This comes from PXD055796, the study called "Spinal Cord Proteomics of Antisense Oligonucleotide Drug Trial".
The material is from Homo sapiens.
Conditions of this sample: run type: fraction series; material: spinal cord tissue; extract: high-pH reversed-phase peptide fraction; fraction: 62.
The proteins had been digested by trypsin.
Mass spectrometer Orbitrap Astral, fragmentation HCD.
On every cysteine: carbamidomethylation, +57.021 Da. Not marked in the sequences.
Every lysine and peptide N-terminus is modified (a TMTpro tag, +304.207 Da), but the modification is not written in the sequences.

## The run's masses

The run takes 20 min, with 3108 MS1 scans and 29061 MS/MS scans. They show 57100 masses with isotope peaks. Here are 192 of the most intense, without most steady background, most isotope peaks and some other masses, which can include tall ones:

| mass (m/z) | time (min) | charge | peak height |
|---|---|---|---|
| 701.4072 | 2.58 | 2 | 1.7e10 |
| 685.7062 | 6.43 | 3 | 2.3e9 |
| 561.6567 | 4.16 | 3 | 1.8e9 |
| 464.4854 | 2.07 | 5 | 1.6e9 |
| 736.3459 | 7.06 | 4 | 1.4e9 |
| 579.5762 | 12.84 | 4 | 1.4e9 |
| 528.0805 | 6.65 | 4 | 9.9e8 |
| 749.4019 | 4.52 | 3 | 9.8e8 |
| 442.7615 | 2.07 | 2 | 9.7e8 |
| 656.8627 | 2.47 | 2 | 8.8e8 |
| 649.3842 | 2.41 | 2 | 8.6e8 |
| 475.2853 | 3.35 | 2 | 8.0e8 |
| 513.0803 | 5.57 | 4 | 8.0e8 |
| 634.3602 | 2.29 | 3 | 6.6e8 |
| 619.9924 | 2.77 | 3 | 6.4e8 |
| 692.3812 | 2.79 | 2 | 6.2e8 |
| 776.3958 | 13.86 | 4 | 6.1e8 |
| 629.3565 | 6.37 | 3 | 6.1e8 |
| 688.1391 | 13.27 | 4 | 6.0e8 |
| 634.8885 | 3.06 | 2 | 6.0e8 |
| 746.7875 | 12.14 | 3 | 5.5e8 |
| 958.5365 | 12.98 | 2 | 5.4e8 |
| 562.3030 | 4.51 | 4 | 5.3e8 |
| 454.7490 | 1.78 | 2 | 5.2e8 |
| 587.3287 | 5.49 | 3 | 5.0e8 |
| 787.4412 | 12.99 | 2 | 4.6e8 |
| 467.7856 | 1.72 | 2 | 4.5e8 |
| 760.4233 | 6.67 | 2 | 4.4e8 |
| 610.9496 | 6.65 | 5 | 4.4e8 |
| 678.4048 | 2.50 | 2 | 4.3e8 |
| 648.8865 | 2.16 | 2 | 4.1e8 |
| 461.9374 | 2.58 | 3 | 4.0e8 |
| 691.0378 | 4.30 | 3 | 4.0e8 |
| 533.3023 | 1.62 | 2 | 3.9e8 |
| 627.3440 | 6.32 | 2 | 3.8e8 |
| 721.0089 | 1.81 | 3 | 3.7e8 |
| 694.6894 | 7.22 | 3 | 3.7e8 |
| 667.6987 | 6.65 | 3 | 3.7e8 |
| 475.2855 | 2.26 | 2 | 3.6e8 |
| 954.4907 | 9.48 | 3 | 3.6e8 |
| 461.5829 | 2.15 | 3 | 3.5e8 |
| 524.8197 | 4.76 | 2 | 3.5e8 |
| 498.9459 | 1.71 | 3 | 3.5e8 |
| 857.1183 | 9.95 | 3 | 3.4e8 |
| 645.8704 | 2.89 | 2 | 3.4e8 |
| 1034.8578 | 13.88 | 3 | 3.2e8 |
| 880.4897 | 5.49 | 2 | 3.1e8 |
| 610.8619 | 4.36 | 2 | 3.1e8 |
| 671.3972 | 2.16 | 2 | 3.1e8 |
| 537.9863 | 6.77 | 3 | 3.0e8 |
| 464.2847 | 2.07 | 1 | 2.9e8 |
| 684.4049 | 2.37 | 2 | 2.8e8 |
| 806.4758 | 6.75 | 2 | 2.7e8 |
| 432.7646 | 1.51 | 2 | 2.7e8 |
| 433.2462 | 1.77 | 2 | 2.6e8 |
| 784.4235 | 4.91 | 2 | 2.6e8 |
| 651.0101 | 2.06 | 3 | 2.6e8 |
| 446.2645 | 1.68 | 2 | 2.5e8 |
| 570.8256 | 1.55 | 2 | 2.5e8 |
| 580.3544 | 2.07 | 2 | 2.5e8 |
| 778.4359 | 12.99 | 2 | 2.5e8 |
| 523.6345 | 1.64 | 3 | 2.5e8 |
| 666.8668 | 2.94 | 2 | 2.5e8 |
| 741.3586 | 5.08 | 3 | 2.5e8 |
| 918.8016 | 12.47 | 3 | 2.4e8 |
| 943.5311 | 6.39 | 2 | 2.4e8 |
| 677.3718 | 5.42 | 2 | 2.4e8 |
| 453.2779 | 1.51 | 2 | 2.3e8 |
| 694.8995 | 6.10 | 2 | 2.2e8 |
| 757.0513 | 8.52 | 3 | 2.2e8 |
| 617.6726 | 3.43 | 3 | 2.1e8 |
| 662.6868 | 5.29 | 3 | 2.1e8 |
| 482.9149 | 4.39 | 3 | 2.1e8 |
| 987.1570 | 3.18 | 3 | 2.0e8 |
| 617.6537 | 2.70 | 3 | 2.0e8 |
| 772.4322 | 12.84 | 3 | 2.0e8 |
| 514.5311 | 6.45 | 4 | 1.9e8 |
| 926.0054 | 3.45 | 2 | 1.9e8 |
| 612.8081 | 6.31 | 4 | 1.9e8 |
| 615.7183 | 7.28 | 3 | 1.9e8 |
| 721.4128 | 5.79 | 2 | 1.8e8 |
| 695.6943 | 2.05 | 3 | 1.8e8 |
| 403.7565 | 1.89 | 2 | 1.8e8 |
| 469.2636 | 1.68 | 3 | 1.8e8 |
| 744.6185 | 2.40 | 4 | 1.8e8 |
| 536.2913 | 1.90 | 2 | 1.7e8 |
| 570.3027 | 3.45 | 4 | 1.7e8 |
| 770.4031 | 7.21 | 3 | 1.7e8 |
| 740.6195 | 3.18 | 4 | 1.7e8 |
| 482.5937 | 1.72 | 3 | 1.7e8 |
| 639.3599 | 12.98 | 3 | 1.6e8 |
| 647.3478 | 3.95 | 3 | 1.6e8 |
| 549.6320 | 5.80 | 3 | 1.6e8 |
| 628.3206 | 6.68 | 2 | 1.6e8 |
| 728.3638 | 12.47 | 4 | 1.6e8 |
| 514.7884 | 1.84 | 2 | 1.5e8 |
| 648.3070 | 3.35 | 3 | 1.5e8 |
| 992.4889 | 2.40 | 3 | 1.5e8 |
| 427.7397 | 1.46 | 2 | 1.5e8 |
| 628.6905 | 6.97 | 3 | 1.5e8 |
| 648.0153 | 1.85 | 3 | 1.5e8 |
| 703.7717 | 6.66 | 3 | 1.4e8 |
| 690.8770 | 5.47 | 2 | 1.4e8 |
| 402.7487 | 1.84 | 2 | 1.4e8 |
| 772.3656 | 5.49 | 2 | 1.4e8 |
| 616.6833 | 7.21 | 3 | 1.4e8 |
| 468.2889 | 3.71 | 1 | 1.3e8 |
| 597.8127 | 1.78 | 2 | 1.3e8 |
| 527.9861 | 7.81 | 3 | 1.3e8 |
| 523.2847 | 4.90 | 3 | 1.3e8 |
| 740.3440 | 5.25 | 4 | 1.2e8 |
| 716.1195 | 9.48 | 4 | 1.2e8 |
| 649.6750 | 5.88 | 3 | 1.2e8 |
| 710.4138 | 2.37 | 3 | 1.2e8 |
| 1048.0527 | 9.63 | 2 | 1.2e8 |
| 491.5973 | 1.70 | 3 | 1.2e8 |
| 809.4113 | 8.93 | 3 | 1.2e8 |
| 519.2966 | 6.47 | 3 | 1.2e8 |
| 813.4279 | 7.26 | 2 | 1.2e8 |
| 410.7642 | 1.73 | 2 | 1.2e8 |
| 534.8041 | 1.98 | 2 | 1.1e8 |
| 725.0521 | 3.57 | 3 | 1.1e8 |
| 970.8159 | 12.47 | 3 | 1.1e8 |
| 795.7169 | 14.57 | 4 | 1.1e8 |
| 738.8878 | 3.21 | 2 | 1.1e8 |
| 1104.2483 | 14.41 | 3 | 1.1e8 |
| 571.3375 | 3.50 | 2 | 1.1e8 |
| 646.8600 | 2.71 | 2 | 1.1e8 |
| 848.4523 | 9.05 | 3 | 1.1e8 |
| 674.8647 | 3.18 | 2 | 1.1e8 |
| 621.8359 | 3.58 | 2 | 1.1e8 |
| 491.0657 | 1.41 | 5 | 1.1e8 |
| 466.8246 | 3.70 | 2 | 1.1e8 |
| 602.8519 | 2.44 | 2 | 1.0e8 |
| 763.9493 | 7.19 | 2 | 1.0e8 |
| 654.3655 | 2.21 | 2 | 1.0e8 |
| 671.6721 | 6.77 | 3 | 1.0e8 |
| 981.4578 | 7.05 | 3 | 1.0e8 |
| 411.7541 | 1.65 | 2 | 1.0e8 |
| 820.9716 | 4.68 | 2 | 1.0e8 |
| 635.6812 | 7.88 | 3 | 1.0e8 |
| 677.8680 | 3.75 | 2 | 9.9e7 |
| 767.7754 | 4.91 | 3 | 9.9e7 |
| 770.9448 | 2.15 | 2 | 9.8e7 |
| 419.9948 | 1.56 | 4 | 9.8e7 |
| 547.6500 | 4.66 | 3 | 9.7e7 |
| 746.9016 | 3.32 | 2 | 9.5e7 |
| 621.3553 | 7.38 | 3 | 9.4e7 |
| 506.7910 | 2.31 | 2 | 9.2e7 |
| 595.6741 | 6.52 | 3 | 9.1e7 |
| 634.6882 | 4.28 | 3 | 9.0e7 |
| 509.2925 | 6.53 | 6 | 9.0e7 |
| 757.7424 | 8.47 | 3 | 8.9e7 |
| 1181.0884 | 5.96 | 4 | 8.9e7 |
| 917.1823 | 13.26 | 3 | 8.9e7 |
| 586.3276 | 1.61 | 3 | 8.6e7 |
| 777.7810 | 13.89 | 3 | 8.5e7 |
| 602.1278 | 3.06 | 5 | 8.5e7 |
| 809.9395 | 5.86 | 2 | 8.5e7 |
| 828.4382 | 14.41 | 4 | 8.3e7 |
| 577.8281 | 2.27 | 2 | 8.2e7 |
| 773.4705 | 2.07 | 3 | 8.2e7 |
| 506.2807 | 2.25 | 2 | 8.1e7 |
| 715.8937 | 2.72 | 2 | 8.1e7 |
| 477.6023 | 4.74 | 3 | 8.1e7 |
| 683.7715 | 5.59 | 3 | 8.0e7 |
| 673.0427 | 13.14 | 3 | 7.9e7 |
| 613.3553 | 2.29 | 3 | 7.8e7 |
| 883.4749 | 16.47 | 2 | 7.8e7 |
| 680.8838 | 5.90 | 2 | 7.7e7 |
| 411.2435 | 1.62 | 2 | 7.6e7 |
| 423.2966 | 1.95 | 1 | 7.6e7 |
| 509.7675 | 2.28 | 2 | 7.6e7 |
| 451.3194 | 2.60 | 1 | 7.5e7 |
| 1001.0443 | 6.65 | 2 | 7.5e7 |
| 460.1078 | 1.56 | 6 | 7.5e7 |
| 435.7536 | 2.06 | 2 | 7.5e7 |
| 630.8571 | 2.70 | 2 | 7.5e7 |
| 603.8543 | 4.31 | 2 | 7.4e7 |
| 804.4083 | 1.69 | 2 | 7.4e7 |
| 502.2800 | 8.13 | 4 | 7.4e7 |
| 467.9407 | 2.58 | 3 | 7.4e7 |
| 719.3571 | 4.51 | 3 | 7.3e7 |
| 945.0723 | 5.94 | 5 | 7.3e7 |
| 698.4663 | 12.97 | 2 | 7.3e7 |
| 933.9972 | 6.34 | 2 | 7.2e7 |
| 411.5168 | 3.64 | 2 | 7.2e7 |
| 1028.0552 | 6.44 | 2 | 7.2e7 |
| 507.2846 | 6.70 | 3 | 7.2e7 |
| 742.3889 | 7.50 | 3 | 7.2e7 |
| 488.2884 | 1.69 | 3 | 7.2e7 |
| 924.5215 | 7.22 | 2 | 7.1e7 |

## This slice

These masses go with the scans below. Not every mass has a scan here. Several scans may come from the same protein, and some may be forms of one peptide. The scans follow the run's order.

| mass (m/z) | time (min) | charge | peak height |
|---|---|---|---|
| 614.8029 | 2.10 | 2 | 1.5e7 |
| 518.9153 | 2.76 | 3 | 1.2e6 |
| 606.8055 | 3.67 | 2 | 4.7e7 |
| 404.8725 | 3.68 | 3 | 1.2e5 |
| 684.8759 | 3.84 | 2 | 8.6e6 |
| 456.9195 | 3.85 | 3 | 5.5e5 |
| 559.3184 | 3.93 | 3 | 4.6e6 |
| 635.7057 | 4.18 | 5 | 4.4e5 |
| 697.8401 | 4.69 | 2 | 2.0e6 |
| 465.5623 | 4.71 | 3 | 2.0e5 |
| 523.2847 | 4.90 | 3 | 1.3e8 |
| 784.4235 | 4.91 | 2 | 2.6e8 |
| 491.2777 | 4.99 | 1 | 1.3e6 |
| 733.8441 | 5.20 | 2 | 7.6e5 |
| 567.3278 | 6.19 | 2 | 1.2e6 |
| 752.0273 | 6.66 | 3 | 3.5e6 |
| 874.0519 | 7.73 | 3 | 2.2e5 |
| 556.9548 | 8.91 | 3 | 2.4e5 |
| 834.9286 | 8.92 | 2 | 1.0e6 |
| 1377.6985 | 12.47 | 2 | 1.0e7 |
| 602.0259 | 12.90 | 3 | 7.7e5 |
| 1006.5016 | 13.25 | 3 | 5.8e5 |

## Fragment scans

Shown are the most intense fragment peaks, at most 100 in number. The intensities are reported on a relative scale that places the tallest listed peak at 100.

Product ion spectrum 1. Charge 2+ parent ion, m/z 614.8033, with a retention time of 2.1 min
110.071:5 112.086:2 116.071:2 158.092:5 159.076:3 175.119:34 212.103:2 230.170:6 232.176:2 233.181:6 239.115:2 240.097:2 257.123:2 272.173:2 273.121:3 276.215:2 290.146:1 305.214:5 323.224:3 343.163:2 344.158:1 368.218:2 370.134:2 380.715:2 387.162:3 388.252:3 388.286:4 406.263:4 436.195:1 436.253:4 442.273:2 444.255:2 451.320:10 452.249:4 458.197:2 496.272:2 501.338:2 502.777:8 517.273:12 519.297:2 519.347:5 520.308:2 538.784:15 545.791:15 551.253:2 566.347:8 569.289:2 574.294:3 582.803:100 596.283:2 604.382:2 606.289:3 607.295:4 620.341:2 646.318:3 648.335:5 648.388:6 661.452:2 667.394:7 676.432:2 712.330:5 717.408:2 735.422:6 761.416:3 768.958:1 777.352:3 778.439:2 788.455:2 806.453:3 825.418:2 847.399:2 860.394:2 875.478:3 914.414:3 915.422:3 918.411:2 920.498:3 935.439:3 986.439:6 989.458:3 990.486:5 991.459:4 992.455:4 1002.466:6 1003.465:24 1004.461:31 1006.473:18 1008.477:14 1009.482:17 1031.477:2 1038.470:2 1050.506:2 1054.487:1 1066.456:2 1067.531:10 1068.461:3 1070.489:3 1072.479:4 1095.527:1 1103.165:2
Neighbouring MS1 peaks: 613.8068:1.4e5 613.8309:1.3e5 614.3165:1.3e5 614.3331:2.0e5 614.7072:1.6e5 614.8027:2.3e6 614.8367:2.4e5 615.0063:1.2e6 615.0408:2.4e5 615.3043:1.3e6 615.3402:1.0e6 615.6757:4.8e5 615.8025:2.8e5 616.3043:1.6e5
Peak labels: imm(R-NH3) at 112.086; y1-NH3+ at 158.092; y1+ at 175.119; y2-NH3+ at 273.121; y2+ at 290.146; intact tag at 305.214; y3-NH3+ at 387.162; b1+ at 452.249; y4+ at 517.273; parent-CH4SO++ at 582.803; parent-NH3++ at 606.289; y5+ at 646.318; b3-CH4SO+ at 648.335; b3+ at 712.330; b4-CH4SO+ at 761.416; y6+ at 777.352; b4+ at 825.418; b6-CH4SO+ at 990.486; b6+ at 1054.487
Plausible peptides:
- M[Oxidation]MELNDR (85%)
- other (15%)

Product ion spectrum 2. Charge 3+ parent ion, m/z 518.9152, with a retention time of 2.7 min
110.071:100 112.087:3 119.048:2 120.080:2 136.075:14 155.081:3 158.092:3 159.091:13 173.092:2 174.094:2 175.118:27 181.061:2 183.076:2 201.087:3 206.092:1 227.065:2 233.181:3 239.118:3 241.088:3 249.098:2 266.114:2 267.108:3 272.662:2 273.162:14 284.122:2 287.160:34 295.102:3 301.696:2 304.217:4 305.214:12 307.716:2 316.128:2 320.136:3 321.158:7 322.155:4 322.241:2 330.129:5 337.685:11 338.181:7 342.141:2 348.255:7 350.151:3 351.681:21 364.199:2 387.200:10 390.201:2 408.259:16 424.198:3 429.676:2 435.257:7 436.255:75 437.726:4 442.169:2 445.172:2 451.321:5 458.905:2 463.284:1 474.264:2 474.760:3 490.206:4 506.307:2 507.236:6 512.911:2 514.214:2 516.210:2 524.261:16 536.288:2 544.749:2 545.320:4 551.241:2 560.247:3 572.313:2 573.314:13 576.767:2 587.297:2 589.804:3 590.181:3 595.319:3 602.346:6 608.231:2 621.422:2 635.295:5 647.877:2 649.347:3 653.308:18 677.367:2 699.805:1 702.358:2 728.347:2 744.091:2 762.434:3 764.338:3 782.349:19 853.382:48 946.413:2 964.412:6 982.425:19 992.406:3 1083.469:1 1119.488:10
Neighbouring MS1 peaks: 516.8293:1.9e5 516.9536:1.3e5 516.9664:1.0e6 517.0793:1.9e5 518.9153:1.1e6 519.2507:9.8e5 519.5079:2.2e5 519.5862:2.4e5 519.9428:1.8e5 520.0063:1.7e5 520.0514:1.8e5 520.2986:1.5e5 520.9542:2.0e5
Peak labels: imm(H) at 110.071; imm(R-NH3) at 112.087; imm(Y) at 136.075; y1-NH3+ at 158.092; imm(W) at 159.091; internal EA-CO at 173.092; y1+ at 175.118; internal EA-H2O at 183.076; internal EA at 201.087; internal HE-H2O at 249.098; internal HE at 267.108; b2++ at 287.160; intact tag at 305.214; internal EW at 316.128; y2-NH3+ at 321.158; internal WY-CO at 322.155; internal EAE at 330.129; y2+ at 338.181; internal WY at 350.151; b3++ at 351.681; b4++ at 387.200; a1+ at 408.259; b1+ at 436.255; internal EEW at 445.172; y3-NH3+ at 507.236; parent-H2O+++ at 512.911; internal AEEW at 516.210; y3+ at 524.261; a2+ at 545.320; y8-H2O++ at 551.241; y8++ at 560.247; b2+ at 573.314; internal EEWY at 608.231; y4-H2O+ at 635.295; y4+ at 653.308; b3+ at 702.358; y5-H2O+ at 764.338; y5+ at 782.349; y6+ at 853.382; y7-H2O+ at 964.412; y7+ at 982.425; y8+ at 1119.488
Plausible peptides:
- MHEAEEWYR (99%)

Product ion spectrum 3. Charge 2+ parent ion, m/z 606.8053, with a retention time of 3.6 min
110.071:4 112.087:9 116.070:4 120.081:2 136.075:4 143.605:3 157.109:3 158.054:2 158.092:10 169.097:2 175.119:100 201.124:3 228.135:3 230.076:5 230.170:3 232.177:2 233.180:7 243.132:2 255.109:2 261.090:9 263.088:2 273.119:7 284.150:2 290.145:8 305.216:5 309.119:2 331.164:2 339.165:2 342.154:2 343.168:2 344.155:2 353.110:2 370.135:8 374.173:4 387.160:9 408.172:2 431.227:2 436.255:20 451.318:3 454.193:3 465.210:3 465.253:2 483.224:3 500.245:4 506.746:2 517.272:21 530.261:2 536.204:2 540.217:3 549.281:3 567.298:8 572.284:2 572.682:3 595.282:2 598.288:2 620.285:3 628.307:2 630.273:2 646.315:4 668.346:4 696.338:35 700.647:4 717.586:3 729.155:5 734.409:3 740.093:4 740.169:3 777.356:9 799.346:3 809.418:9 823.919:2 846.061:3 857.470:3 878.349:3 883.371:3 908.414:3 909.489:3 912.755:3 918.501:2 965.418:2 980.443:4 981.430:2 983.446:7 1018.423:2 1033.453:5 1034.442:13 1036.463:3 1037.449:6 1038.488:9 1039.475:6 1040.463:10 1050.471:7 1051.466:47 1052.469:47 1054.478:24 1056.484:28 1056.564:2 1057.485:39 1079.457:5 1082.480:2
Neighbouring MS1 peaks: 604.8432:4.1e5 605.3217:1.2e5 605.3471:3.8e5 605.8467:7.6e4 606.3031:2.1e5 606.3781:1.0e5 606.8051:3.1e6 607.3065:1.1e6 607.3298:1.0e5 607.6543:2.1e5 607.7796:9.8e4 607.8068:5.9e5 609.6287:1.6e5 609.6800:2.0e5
Relative to scan 1, this peptide measures about 16.00 Da lighter. Recurring here: that scan's y1+, y2+, y4+, y5+ and y6+. Moved by the same mass: that scan's b1+ to 436.255, b3+ to 696.338, b4+ to 809.418, b6+ to 1038.488.
Peak labels: imm(R-NH3) at 112.087; y1-H2O+ at 157.109; y1-NH3+ at 158.092; y1+ at 175.119; y2-NH3+ at 273.119; y2+ at 290.145; intact tag at 305.216; internal MEL at 374.173; y3-NH3+ at 387.160; b1+ at 436.255; y4-NH3+ at 500.245; y4+ at 517.272; b2-H2O+ at 549.281; b2+ at 567.298; parent-NH3++ at 598.288; y5-H2O+ at 628.307; y5+ at 646.315; a3+ at 668.346; b3+ at 696.338; y6+ at 777.356; b4+ at 809.418; b6+ at 1038.488
Plausible peptides:
- MMELNDR (99%)

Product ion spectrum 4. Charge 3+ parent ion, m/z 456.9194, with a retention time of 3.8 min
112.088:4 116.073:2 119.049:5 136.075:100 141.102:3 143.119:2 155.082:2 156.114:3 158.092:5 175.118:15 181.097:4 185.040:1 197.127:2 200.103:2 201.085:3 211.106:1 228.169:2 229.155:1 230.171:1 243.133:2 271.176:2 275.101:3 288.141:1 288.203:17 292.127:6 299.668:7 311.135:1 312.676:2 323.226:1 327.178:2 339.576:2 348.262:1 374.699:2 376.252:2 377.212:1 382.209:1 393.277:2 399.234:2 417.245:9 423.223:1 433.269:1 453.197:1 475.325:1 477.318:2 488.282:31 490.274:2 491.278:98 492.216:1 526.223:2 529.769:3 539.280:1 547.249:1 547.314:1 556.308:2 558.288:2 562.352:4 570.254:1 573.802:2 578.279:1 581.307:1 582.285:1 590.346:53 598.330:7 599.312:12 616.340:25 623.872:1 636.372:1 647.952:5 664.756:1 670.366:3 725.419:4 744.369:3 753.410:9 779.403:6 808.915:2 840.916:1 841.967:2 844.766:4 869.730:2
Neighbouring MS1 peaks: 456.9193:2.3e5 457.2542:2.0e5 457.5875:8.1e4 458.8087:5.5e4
Peak labels: imm(Y) at 136.075; y1-NH3+ at 158.092; y1+ at 175.118; internal QA at 200.103; internal AE at 201.085; internal EL at 243.133; y2-NH3+ at 271.176; y2+ at 288.203; internal YQ at 292.127; y5-H2O++ at 299.668; b1+ at 376.252; y3-H2O+ at 399.234; y3+ at 417.245; y4+ at 488.282; b2+ at 491.278; a3+ at 562.352; b3+ at 590.346; y5-H2O+ at 598.330; y5-NH3+ at 599.312; y5+ at 616.340; a4+ at 725.419; b4+ at 753.410; y6+ at 779.403
Plausible peptides:
- ADVYQAELR (99%)

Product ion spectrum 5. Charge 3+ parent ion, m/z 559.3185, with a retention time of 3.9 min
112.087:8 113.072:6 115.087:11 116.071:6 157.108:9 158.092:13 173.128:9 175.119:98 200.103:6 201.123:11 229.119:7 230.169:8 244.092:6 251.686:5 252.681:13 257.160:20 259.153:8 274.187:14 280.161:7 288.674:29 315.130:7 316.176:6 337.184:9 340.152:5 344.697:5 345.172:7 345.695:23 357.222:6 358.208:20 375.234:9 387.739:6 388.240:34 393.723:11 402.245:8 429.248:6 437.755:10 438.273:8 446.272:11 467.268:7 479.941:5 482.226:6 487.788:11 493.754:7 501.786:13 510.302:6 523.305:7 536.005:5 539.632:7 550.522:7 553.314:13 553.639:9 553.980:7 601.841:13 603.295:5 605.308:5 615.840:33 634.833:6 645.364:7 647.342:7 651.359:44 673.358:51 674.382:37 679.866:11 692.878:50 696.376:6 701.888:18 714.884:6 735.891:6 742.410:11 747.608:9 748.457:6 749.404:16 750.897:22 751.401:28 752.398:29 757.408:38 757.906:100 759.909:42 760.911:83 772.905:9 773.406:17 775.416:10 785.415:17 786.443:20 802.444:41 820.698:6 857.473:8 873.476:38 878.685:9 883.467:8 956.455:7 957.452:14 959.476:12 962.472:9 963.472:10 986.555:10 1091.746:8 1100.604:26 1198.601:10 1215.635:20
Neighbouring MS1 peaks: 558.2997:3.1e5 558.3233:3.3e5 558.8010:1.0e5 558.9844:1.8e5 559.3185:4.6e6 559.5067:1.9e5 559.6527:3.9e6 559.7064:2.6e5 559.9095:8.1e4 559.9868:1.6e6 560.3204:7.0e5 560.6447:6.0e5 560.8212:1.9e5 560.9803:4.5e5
Peak labels: imm(R-NH3) at 112.087; y1-H2O+ at 157.108; y1-NH3+ at 158.092; internal TV-CO at 173.128; y1+ at 175.119; internal AQ at 200.103; internal TV at 201.123; internal DL at 229.119; internal QD at 244.092; y2-NH3+ at 257.160; y2+ at 274.187; b2-NH3++ at 280.161; b2++ at 288.674; internal AQD at 315.130; b3-NH3++ at 337.184; b3++ at 345.695; y3-H2O+ at 357.222; y3-NH3+ at 358.208; y3+ at 375.234; b4-NH3++ at 393.723; y4-NH3+ at 429.248; b5++ at 437.755; y4+ at 446.272; b6++ at 501.786; parent-H2O+++ at 553.314; parent-NH3+++ at 553.639; b8++ at 615.840; b9++ at 651.359; b3-NH3+ at 673.358; y6+ at 674.382; b10-H2O++ at 692.878; b10++ at 701.888; b11-H2O++ at 742.410; y7-NH3+ at 785.415; b4-NH3+ at 786.443; y7+ at 802.444; b5-NH3+ at 857.473; y8+ at 873.476; y9+ at 986.555; y10+ at 1100.604; y11-NH3+ at 1198.601; y11+ at 1215.635
Plausible peptides:
- RDNLAQDLATVR (99%)

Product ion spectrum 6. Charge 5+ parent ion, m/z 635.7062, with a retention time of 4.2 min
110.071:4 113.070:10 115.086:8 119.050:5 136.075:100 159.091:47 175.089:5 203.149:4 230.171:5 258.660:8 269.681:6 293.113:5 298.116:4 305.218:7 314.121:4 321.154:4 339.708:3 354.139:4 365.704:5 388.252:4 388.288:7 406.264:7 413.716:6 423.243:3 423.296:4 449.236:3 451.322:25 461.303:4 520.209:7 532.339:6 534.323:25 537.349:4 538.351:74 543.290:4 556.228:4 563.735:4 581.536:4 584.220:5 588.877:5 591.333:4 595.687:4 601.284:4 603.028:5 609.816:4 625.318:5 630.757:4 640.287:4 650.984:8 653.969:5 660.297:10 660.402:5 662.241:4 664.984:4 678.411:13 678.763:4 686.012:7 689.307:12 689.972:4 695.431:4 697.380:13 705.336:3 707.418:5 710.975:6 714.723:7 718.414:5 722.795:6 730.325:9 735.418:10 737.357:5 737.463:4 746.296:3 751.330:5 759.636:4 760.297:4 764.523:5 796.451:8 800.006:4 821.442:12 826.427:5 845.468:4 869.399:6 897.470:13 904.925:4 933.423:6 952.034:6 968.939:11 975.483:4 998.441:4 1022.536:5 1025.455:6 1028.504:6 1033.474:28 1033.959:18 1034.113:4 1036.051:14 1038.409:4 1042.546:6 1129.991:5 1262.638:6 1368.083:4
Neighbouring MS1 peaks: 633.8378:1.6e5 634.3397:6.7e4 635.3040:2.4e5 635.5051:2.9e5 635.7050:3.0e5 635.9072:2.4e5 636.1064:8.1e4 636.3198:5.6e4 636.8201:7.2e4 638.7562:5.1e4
Peak labels: imm(H) at 110.071; imm(Y) at 136.075; imm(W) at 159.091; y2++ at 269.681; intact tag at 305.218; b1+ at 406.264; y1+ at 451.322; b2+ at 534.323; y2+ at 538.351; b3+ at 697.380; b4+ at 826.427; b5+ at 897.470; b6+ at 1028.504
Plausible peptides:
- TQYEAMASSNM[Oxidation]HEAEEWYRSK via the M+2 peak (80%)
- TQYEAM[Oxidation]ASSNMHEAEEWYRSK via the M+2 peak (5%)
- other (15%)
The site of the modification is ambiguous.

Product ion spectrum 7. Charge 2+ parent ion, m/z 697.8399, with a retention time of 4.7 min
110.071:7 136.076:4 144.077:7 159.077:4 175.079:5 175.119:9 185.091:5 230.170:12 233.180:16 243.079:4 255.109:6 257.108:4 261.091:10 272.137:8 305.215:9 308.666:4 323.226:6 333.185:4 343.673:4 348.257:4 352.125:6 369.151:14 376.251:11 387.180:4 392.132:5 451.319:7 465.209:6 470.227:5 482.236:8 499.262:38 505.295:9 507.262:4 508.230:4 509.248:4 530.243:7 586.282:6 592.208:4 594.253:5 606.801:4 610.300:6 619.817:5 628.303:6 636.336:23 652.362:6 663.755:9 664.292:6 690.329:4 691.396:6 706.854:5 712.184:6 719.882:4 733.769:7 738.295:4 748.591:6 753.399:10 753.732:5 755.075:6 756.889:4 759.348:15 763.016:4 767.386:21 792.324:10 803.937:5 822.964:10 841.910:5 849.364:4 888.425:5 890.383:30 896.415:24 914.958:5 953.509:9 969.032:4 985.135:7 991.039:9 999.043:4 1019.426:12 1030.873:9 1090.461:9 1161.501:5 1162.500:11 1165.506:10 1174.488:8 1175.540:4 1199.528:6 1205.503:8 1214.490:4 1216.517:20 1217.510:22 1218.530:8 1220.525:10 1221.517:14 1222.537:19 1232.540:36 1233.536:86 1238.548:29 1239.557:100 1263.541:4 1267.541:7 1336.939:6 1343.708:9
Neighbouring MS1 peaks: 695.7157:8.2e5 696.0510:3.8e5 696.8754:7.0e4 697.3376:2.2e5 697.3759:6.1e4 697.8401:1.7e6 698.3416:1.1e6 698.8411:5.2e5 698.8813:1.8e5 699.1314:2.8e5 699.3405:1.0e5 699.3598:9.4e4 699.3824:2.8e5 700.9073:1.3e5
Peak labels: y1+ at 175.119; y2-NH3+ at 255.109; y2+ at 272.137; intact tag at 305.215; a1+ at 348.257; y3-NH3+ at 369.151; b1+ at 376.251; internal EMM at 392.132; y4-NH3+ at 482.236; y4+ at 499.262; b2+ at 505.295; y5-H2O+ at 610.300; y5+ at 628.303; b3+ at 636.336; y6+ at 759.348; b4+ at 767.386; y7+ at 890.383; b5+ at 896.415; y8+ at 1019.426
Plausible peptides:
- AEMMELND[Dehydrated]R (90%)

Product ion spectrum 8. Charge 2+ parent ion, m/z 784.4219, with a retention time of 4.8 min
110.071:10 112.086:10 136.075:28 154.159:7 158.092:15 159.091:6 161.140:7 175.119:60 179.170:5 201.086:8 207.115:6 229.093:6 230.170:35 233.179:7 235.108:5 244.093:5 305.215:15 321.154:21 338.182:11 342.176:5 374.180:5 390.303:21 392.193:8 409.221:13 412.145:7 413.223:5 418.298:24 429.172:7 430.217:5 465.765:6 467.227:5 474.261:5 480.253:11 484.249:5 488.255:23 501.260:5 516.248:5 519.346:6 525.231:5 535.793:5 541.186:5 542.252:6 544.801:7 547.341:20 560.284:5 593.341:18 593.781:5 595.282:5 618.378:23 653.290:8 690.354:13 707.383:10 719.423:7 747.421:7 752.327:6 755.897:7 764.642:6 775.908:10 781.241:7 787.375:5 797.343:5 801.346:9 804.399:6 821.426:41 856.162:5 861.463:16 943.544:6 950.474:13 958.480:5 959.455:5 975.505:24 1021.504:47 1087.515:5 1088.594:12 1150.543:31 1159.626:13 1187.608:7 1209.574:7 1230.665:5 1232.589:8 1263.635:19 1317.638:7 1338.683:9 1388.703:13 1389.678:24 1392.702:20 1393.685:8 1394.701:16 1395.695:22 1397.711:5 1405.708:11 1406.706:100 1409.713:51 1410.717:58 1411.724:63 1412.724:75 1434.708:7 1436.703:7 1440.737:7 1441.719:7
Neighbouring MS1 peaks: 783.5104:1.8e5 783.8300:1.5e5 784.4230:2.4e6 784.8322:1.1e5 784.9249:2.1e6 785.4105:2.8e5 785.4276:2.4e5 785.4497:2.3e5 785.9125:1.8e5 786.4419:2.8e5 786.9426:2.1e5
Peak labels: imm(R-NH3) at 112.086; imm(Y) at 136.075; y1-NH3+ at 158.092; y1+ at 175.119; intact tag at 305.215; y2-NH3+ at 321.154; y2+ at 338.182; internal NNL at 342.176; a1+ at 390.303; y3-NH3+ at 392.193; y3+ at 409.221; b1+ at 418.298; internal AENN at 429.172; y8-NH3++ at 467.227; y4+ at 480.253; a2+ at 519.346; b2+ at 547.341; y5+ at 593.341; b3+ at 618.378; y6-NH3+ at 690.354; y6+ at 707.383; a4+ at 719.423; b4+ at 747.421; parent-NH3++ at 775.908; y7-NH3+ at 804.399; y7+ at 821.426; b5+ at 861.463; y8+ at 950.474; b6-NH3+ at 958.480; b6+ at 975.505; y9+ at 1021.504; b7+ at 1088.594; y10+ at 1150.543; b8+ at 1159.626; b9+ at 1230.665
Plausible peptides:
- LEAENNLAAYR (99%)

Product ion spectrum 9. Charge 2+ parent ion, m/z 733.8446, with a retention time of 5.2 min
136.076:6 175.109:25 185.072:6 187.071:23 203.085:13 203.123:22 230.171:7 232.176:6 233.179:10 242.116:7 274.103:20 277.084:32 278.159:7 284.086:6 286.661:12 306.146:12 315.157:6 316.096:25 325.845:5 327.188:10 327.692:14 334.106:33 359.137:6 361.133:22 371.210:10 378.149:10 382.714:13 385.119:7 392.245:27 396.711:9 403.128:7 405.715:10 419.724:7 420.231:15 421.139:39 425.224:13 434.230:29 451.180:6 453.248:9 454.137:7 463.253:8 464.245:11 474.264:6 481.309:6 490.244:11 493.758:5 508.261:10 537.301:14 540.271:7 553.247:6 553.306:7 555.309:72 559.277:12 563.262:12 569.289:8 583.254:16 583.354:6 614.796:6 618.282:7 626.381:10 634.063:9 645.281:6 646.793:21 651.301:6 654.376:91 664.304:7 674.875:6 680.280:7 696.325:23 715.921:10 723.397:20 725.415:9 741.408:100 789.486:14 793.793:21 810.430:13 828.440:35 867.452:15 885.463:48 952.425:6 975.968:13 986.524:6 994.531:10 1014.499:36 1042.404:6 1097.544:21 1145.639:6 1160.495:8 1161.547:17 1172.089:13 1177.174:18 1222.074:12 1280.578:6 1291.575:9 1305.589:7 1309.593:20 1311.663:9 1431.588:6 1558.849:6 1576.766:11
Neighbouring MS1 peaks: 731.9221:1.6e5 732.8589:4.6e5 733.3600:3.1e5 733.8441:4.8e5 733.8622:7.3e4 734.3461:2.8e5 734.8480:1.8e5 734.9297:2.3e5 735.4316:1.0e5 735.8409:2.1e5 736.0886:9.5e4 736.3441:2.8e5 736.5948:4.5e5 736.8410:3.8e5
Peak labels: imm(Y) at 136.076; y2+ at 175.109; internal SGE at 274.103; y3+ at 306.146; internal GEM[Oxidation]-H2O at 316.096; internal GEM[Oxidation] at 334.106; internal SSGE at 361.133; internal M[Oxidation]MV at 378.149; b1+ at 392.245; internal SGEM[Oxidation] at 421.139; b2-H2O+ at 537.301; b2+ at 555.309; a3+ at 626.381; b3+ at 654.376; b4-H2O+ at 723.397; b4+ at 741.408; b5-H2O+ at 810.430; b5+ at 828.440; b6-H2O+ at 867.452; b6+ at 885.463; b7+ at 1014.499; b8-CH4SO+ at 1097.544; b8+ at 1161.547
Plausible peptides:
- SYVSSGEM[Oxidation]MVG (98%)

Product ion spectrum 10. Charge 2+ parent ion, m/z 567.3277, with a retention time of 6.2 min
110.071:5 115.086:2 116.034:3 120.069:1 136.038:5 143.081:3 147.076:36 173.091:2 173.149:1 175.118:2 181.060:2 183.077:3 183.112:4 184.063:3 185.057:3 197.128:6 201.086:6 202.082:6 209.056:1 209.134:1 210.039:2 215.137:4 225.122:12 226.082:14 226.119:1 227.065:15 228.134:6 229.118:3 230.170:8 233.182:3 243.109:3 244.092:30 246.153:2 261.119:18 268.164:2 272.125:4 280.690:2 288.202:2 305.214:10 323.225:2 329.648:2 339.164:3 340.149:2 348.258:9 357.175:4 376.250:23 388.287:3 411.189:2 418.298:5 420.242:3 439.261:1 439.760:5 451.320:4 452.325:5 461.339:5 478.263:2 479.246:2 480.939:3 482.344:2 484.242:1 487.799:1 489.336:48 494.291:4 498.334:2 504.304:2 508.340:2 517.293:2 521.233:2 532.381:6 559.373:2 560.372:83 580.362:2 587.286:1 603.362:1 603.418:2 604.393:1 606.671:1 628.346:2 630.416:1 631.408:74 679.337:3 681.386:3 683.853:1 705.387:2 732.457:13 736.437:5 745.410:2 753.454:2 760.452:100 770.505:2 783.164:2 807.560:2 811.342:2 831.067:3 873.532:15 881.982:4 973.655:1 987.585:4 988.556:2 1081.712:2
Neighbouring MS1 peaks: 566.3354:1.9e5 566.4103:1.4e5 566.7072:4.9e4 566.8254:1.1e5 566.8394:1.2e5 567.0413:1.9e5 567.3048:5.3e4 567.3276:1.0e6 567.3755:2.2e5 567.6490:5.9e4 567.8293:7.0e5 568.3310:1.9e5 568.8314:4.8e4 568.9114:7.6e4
Peak labels: internal AA-CO at 115.086; internal AA at 143.081; y1+ at 147.076; internal AE-CO at 173.091; internal AE-H2O at 183.077; internal AE at 201.086; internal LN at 228.134; y2-H2O+ at 243.109; y2-NH3+ at 244.092; y2+ at 261.119; internal AAE at 272.125; intact tag at 305.214; a1+ at 348.258; y3-NH3+ at 357.175; b1+ at 376.250; a2+ at 461.339; b2+ at 489.336; a3+ at 532.381; b3+ at 560.372; a4+ at 603.418; b4+ at 631.408; a5+ at 732.457; b5+ at 760.452; b6+ at 873.532; b7+ at 987.585
Plausible peptides:
- ALAAELNQ (99%)

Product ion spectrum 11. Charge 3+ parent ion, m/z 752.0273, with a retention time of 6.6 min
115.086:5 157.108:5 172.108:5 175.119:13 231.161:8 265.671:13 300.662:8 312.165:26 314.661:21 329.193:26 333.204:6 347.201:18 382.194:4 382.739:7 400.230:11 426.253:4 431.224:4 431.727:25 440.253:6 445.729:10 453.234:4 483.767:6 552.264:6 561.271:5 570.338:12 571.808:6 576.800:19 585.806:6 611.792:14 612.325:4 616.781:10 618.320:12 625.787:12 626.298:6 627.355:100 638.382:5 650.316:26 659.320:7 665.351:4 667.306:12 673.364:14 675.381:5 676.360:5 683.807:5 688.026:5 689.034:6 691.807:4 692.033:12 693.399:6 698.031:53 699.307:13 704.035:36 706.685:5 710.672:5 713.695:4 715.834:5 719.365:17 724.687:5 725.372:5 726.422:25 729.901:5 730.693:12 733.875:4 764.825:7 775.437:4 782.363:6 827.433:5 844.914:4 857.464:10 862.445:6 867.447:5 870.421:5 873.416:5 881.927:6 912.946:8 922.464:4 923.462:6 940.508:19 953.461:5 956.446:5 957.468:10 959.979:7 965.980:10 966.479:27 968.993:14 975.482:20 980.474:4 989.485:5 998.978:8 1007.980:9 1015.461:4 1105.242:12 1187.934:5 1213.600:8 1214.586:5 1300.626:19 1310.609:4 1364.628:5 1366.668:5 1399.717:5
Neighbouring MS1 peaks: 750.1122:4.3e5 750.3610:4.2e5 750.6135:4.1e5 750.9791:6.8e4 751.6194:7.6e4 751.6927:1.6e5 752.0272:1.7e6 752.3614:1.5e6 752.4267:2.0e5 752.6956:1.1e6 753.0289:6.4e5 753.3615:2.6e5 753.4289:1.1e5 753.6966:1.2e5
Peak labels: y1-H2O+ at 157.108; y1+ at 175.119; b1++ at 231.161; b2-H3PO4++ at 265.671; y3-NH3+ at 312.165; b2++ at 314.661; y3+ at 329.193; b3-H3PO4++ at 347.201; y4+ at 400.230; b5-H3PO4++ at 440.253; b4++ at 445.729; b6-H3PO4++ at 483.767; b7-H2O++ at 552.264; b7++ at 561.271; y6+ at 570.338; b8-H3PO4++ at 576.800; b8-H2O++ at 616.781; b8++ at 625.787; y7+ at 627.355; b9-H3PO4++ at 650.316; b3-H3PO4+ at 693.399; b9++ at 699.307; b10-H3PO4++ at 715.834; parent-H3PO4+++ at 719.365; y8+ at 726.422; parent-CH4SO+++ at 730.693; b10++ at 764.825; y9+ at 857.464; b4-NH3+ at 873.416; y10-CH4SO+ at 940.508; y13-CH4SO+ at 1213.600; y14-CH4SO+ at 1300.626; y14+ at 1364.628
Plausible peptides:
- RS[Phospho]YVSSGEM[Oxidation]MVGGLAPGR (99%)

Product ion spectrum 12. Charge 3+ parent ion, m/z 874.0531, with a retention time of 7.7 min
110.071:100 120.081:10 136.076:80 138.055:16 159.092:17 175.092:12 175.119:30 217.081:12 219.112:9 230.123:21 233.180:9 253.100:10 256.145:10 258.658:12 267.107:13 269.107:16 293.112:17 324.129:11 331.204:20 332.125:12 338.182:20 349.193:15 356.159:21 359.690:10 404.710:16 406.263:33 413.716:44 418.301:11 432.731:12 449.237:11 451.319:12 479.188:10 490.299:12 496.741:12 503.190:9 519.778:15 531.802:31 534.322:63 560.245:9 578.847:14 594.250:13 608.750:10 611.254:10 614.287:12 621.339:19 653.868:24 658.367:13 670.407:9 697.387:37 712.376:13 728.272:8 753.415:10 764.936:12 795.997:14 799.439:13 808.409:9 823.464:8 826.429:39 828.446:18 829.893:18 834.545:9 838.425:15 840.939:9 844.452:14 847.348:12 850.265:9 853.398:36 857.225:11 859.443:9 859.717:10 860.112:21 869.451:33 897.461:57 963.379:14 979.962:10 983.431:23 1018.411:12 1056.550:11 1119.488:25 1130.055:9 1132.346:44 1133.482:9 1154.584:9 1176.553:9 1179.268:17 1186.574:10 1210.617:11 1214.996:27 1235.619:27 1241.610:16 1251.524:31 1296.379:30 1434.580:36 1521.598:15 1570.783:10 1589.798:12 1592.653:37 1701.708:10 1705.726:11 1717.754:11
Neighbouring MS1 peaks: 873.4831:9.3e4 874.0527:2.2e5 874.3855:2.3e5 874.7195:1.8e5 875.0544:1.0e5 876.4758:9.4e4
Compared with scan 2, this peptide measures about 1065.41 Da heavier. Shared peaks include scan 2's y1+, y2+, y6+, y8+ and y8++.
Peak labels: imm(H) at 110.071; imm(Y) at 136.076; imm(W) at 159.092; y1+ at 175.119; internal EAM at 332.125; y2+ at 338.182; b1+ at 406.263; b2+ at 534.322; y8++ at 560.245; b3+ at 697.387; b4-H2O+ at 808.409; b4+ at 826.429; y6+ at 853.398; b5+ at 897.461; y8+ at 1119.488; b17-NH3++ at 1133.482; b8+ at 1186.574; b18-NH3++ at 1214.996; y11+ at 1434.580; y12+ at 1521.598; y13+ at 1592.653
Plausible peptides:
- TQYEAMASSN[Ammonia-loss]MHEAEEWYR (70%)
- other (30%)

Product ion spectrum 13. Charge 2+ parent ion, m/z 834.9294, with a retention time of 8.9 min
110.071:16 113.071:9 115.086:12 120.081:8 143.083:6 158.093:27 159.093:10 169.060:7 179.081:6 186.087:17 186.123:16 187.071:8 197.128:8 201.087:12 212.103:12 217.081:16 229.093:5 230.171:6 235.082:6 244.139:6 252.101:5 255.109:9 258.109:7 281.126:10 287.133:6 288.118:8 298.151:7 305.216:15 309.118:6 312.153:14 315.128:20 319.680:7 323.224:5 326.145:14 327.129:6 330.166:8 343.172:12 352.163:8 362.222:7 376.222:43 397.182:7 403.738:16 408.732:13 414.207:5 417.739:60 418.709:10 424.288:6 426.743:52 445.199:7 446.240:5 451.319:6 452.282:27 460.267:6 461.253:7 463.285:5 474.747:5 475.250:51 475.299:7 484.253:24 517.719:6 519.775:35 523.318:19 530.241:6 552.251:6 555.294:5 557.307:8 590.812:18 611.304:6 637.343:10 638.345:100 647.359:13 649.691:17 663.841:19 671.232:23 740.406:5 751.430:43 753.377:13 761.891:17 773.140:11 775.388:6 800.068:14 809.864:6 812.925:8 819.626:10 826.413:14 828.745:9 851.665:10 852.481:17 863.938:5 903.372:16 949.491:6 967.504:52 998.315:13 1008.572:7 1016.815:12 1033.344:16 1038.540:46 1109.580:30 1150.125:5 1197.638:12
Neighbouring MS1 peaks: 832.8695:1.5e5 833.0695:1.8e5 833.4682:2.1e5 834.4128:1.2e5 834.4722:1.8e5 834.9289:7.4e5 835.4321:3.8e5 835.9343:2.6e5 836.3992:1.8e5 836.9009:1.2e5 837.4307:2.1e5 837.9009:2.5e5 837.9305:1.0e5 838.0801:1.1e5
Peak labels: imm(F) at 120.081; y2-H2O+ at 201.087; internal DAA at 258.109; internal TDA at 288.118; intact tag at 305.216; internal DLT-H2O at 312.153; y3-H2O+ at 315.128; internal DLT at 330.166; a1+ at 424.288; b1+ at 452.282; b2+ at 523.318; b3+ at 638.345; b4+ at 751.430; parent-NH3++ at 826.413; b5+ at 852.481; b6-H2O+ at 949.491; b6+ at 967.504; b7+ at 1038.540; b8+ at 1109.580
Plausible peptides:
- FADLTDAAARNAE (99%)

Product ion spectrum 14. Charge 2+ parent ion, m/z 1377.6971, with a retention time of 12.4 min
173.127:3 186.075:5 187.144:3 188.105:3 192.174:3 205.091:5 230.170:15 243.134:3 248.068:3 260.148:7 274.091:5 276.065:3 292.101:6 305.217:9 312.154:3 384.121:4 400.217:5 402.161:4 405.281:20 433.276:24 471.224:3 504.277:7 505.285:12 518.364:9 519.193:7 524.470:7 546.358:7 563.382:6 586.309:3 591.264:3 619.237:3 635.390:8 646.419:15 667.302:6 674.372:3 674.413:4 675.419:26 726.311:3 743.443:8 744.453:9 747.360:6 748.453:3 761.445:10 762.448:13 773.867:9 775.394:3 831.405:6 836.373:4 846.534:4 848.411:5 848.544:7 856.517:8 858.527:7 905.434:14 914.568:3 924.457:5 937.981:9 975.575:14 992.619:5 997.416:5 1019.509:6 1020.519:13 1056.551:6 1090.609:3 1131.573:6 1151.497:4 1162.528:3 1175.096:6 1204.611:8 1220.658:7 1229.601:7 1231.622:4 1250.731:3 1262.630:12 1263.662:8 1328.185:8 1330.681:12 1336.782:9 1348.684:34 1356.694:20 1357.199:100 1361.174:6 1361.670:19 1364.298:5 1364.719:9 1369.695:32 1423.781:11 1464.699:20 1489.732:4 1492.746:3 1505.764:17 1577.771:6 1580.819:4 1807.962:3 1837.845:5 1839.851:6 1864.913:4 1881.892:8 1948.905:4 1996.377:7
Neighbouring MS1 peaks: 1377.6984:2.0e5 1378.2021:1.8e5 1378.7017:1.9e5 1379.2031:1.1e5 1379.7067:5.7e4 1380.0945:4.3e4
Peak labels: y3-NH3+ at 400.217; a1+ at 405.281; b1+ at 433.276; y4+ at 504.277; y4+ 13C at 505.285; a2+ at 518.364; b2+ at 546.358; a3+ at 646.419; b3+ at 674.413; b3+ 13C at 675.419; b4-H2O+ at 743.443; b4-H2O+ 13C at 744.453; y6+ at 747.360; b4+ at 761.445; b4+ 13C at 762.448; y7+ at 848.411; b5-H2O+ at 856.517; y8+ at 905.434; b6+ at 975.575; b10+ at 1492.746
Plausible peptides:
- QLQSLTCDLESLRGTNESLER via the M+1 peak (65%)
- QLQSLTCDLESLRGTN[Deamidated]ESLER (20%)
A deamidated peptide is hard to tell from a heavier isotope of the unmodified one.

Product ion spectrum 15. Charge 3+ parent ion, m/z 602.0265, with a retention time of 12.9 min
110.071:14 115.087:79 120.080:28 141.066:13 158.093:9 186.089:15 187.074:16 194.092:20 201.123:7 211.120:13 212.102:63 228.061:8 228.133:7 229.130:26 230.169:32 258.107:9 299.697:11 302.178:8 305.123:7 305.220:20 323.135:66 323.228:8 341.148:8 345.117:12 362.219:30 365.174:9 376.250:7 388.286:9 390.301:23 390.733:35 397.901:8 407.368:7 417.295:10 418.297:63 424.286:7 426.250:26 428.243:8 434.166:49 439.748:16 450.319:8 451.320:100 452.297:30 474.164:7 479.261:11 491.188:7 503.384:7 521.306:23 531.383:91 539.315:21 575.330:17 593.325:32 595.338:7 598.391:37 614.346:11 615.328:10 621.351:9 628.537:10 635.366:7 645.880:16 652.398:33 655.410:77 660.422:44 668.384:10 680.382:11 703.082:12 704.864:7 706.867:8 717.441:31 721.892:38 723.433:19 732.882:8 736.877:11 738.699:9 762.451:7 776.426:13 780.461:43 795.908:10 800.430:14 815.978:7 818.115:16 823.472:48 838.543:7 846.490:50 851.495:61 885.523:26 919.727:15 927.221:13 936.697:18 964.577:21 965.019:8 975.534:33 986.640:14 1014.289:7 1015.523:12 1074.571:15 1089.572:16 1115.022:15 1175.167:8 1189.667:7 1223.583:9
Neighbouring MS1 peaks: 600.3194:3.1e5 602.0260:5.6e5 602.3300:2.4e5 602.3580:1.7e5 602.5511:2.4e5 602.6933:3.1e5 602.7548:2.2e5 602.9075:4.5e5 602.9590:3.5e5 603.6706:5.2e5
Peak labels: imm(F) at 120.080; y2++ at 299.697; a1+ at 424.286; y1+ at 451.320; b2-H2O+ at 521.306; b2+ at 539.315; y2+ at 598.391; b3+ at 652.398; y3+ at 655.410; y11-NH3++ at 668.384; b4+ at 723.433; b5-H2O+ at 762.451; b5+ at 780.461; y5-NH3+ at 823.472; b6+ at 851.495; b7+ at 964.577
Plausible peptides:
- FSLAGALNAGFK (99%)

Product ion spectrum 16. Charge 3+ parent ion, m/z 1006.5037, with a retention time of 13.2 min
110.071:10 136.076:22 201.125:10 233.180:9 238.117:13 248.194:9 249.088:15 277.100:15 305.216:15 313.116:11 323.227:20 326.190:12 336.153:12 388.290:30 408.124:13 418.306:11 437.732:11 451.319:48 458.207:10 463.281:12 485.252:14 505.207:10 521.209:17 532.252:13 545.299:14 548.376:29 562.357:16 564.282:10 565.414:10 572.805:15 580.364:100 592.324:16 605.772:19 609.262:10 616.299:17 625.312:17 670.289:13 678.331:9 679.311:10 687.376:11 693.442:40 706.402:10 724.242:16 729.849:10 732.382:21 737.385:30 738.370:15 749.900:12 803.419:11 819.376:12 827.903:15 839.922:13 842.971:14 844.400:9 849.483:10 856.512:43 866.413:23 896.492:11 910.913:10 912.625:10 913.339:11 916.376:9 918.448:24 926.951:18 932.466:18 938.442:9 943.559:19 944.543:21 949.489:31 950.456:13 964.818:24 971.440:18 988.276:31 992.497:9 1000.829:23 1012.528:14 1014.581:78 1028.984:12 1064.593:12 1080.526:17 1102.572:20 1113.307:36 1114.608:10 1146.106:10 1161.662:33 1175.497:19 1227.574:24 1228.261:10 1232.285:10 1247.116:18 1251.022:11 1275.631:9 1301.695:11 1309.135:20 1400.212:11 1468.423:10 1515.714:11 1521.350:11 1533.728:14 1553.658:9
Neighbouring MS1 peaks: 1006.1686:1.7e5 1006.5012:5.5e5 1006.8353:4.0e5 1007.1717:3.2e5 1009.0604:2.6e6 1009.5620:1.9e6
Peak labels: imm(Y) at 136.076; intact tag at 305.216; internal EM[Oxidation]M at 408.124; y1+ at 451.319; b2+ at 463.281; internal M[Oxidation]MEL at 521.209; y2-H2O+ at 562.357; y7-NH3++ at 572.805; y2+ at 580.364; b3+ at 592.324; y3+ at 693.442; y4+ at 856.512; y5+ at 943.559; y6+ at 1014.581; b16++ at 1080.526; y7+ at 1161.662
Plausible peptides:
- ASERAEM[Oxidation]MELN[Deamidated]DRFASYIEK via the M+2 peak (50%)
- other (50%)

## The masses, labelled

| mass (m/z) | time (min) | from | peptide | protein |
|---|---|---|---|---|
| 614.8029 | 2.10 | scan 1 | M[Oxidation]MELNDR | GFAP |
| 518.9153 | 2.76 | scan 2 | MHEAEEWYR | GFAP |
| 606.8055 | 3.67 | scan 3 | MMELNDR | GFAP |
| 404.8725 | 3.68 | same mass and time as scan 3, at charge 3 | MMELNDR | GFAP |
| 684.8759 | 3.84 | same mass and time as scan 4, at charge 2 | ADVYQAELR | GFAP |
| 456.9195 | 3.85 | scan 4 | ADVYQAELR | GFAP |
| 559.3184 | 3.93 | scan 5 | RDNLAQDLATVR | GFAP |
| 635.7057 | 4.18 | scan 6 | TQYEAMASSNM[Oxidation]HEAEEWYRSK via the M+2 peak (site uncertain) | GFAP |
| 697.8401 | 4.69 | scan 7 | AEMMELND[Dehydrated]R | GFAP |
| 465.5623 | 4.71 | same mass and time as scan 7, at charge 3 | AEMMELND[Dehydrated]R | GFAP |
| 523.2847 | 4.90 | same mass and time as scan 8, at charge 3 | LEAENNLAAYR | GFAP |
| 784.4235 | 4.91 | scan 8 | LEAENNLAAYR | GFAP |
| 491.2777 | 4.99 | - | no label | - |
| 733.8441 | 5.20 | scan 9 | SYVSSGEM[Oxidation]MVG | GFAP |
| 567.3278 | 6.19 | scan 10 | ALAAELNQ | GFAP |
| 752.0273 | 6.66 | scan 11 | RS[Phospho]YVSSGEM[Oxidation]MVGGLAPGR | GFAP |
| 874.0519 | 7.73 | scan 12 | TQYEAMASSN[Ammonia-loss]MHEAEEWYR (uncertain) | GFAP, if the peptide is right |
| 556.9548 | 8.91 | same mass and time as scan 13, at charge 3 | FADLTDAAARNAE | GFAP |
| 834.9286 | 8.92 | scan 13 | FADLTDAAARNAE | GFAP |
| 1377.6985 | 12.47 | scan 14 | QLQSLTCDLESLRGTNESLER via the M+1 peak (uncertain) | GFAP |
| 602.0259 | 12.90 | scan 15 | FSLAGALNAGFK | GFAP |
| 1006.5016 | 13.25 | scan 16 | ASERAEM[Oxidation]MELN[Deamidated]DRFASYIEK via the M+2 peak (uncertain) | GFAP, if the peptide is right |

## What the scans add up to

- Scans 1, 2, 3, 4, 5, 6, 7, 8, 9, 10, 11, 13, 14 and 15: 13 peptides of Glial fibrillary acidic protein (GFAP, P14136). These scans cover residues 12-29, 52-63, 71-79, 96-103, 113-121, 141-152, 163-173, 240-273 and 288-308 of its 432 residues. Scans 12 and 16 may belong here too.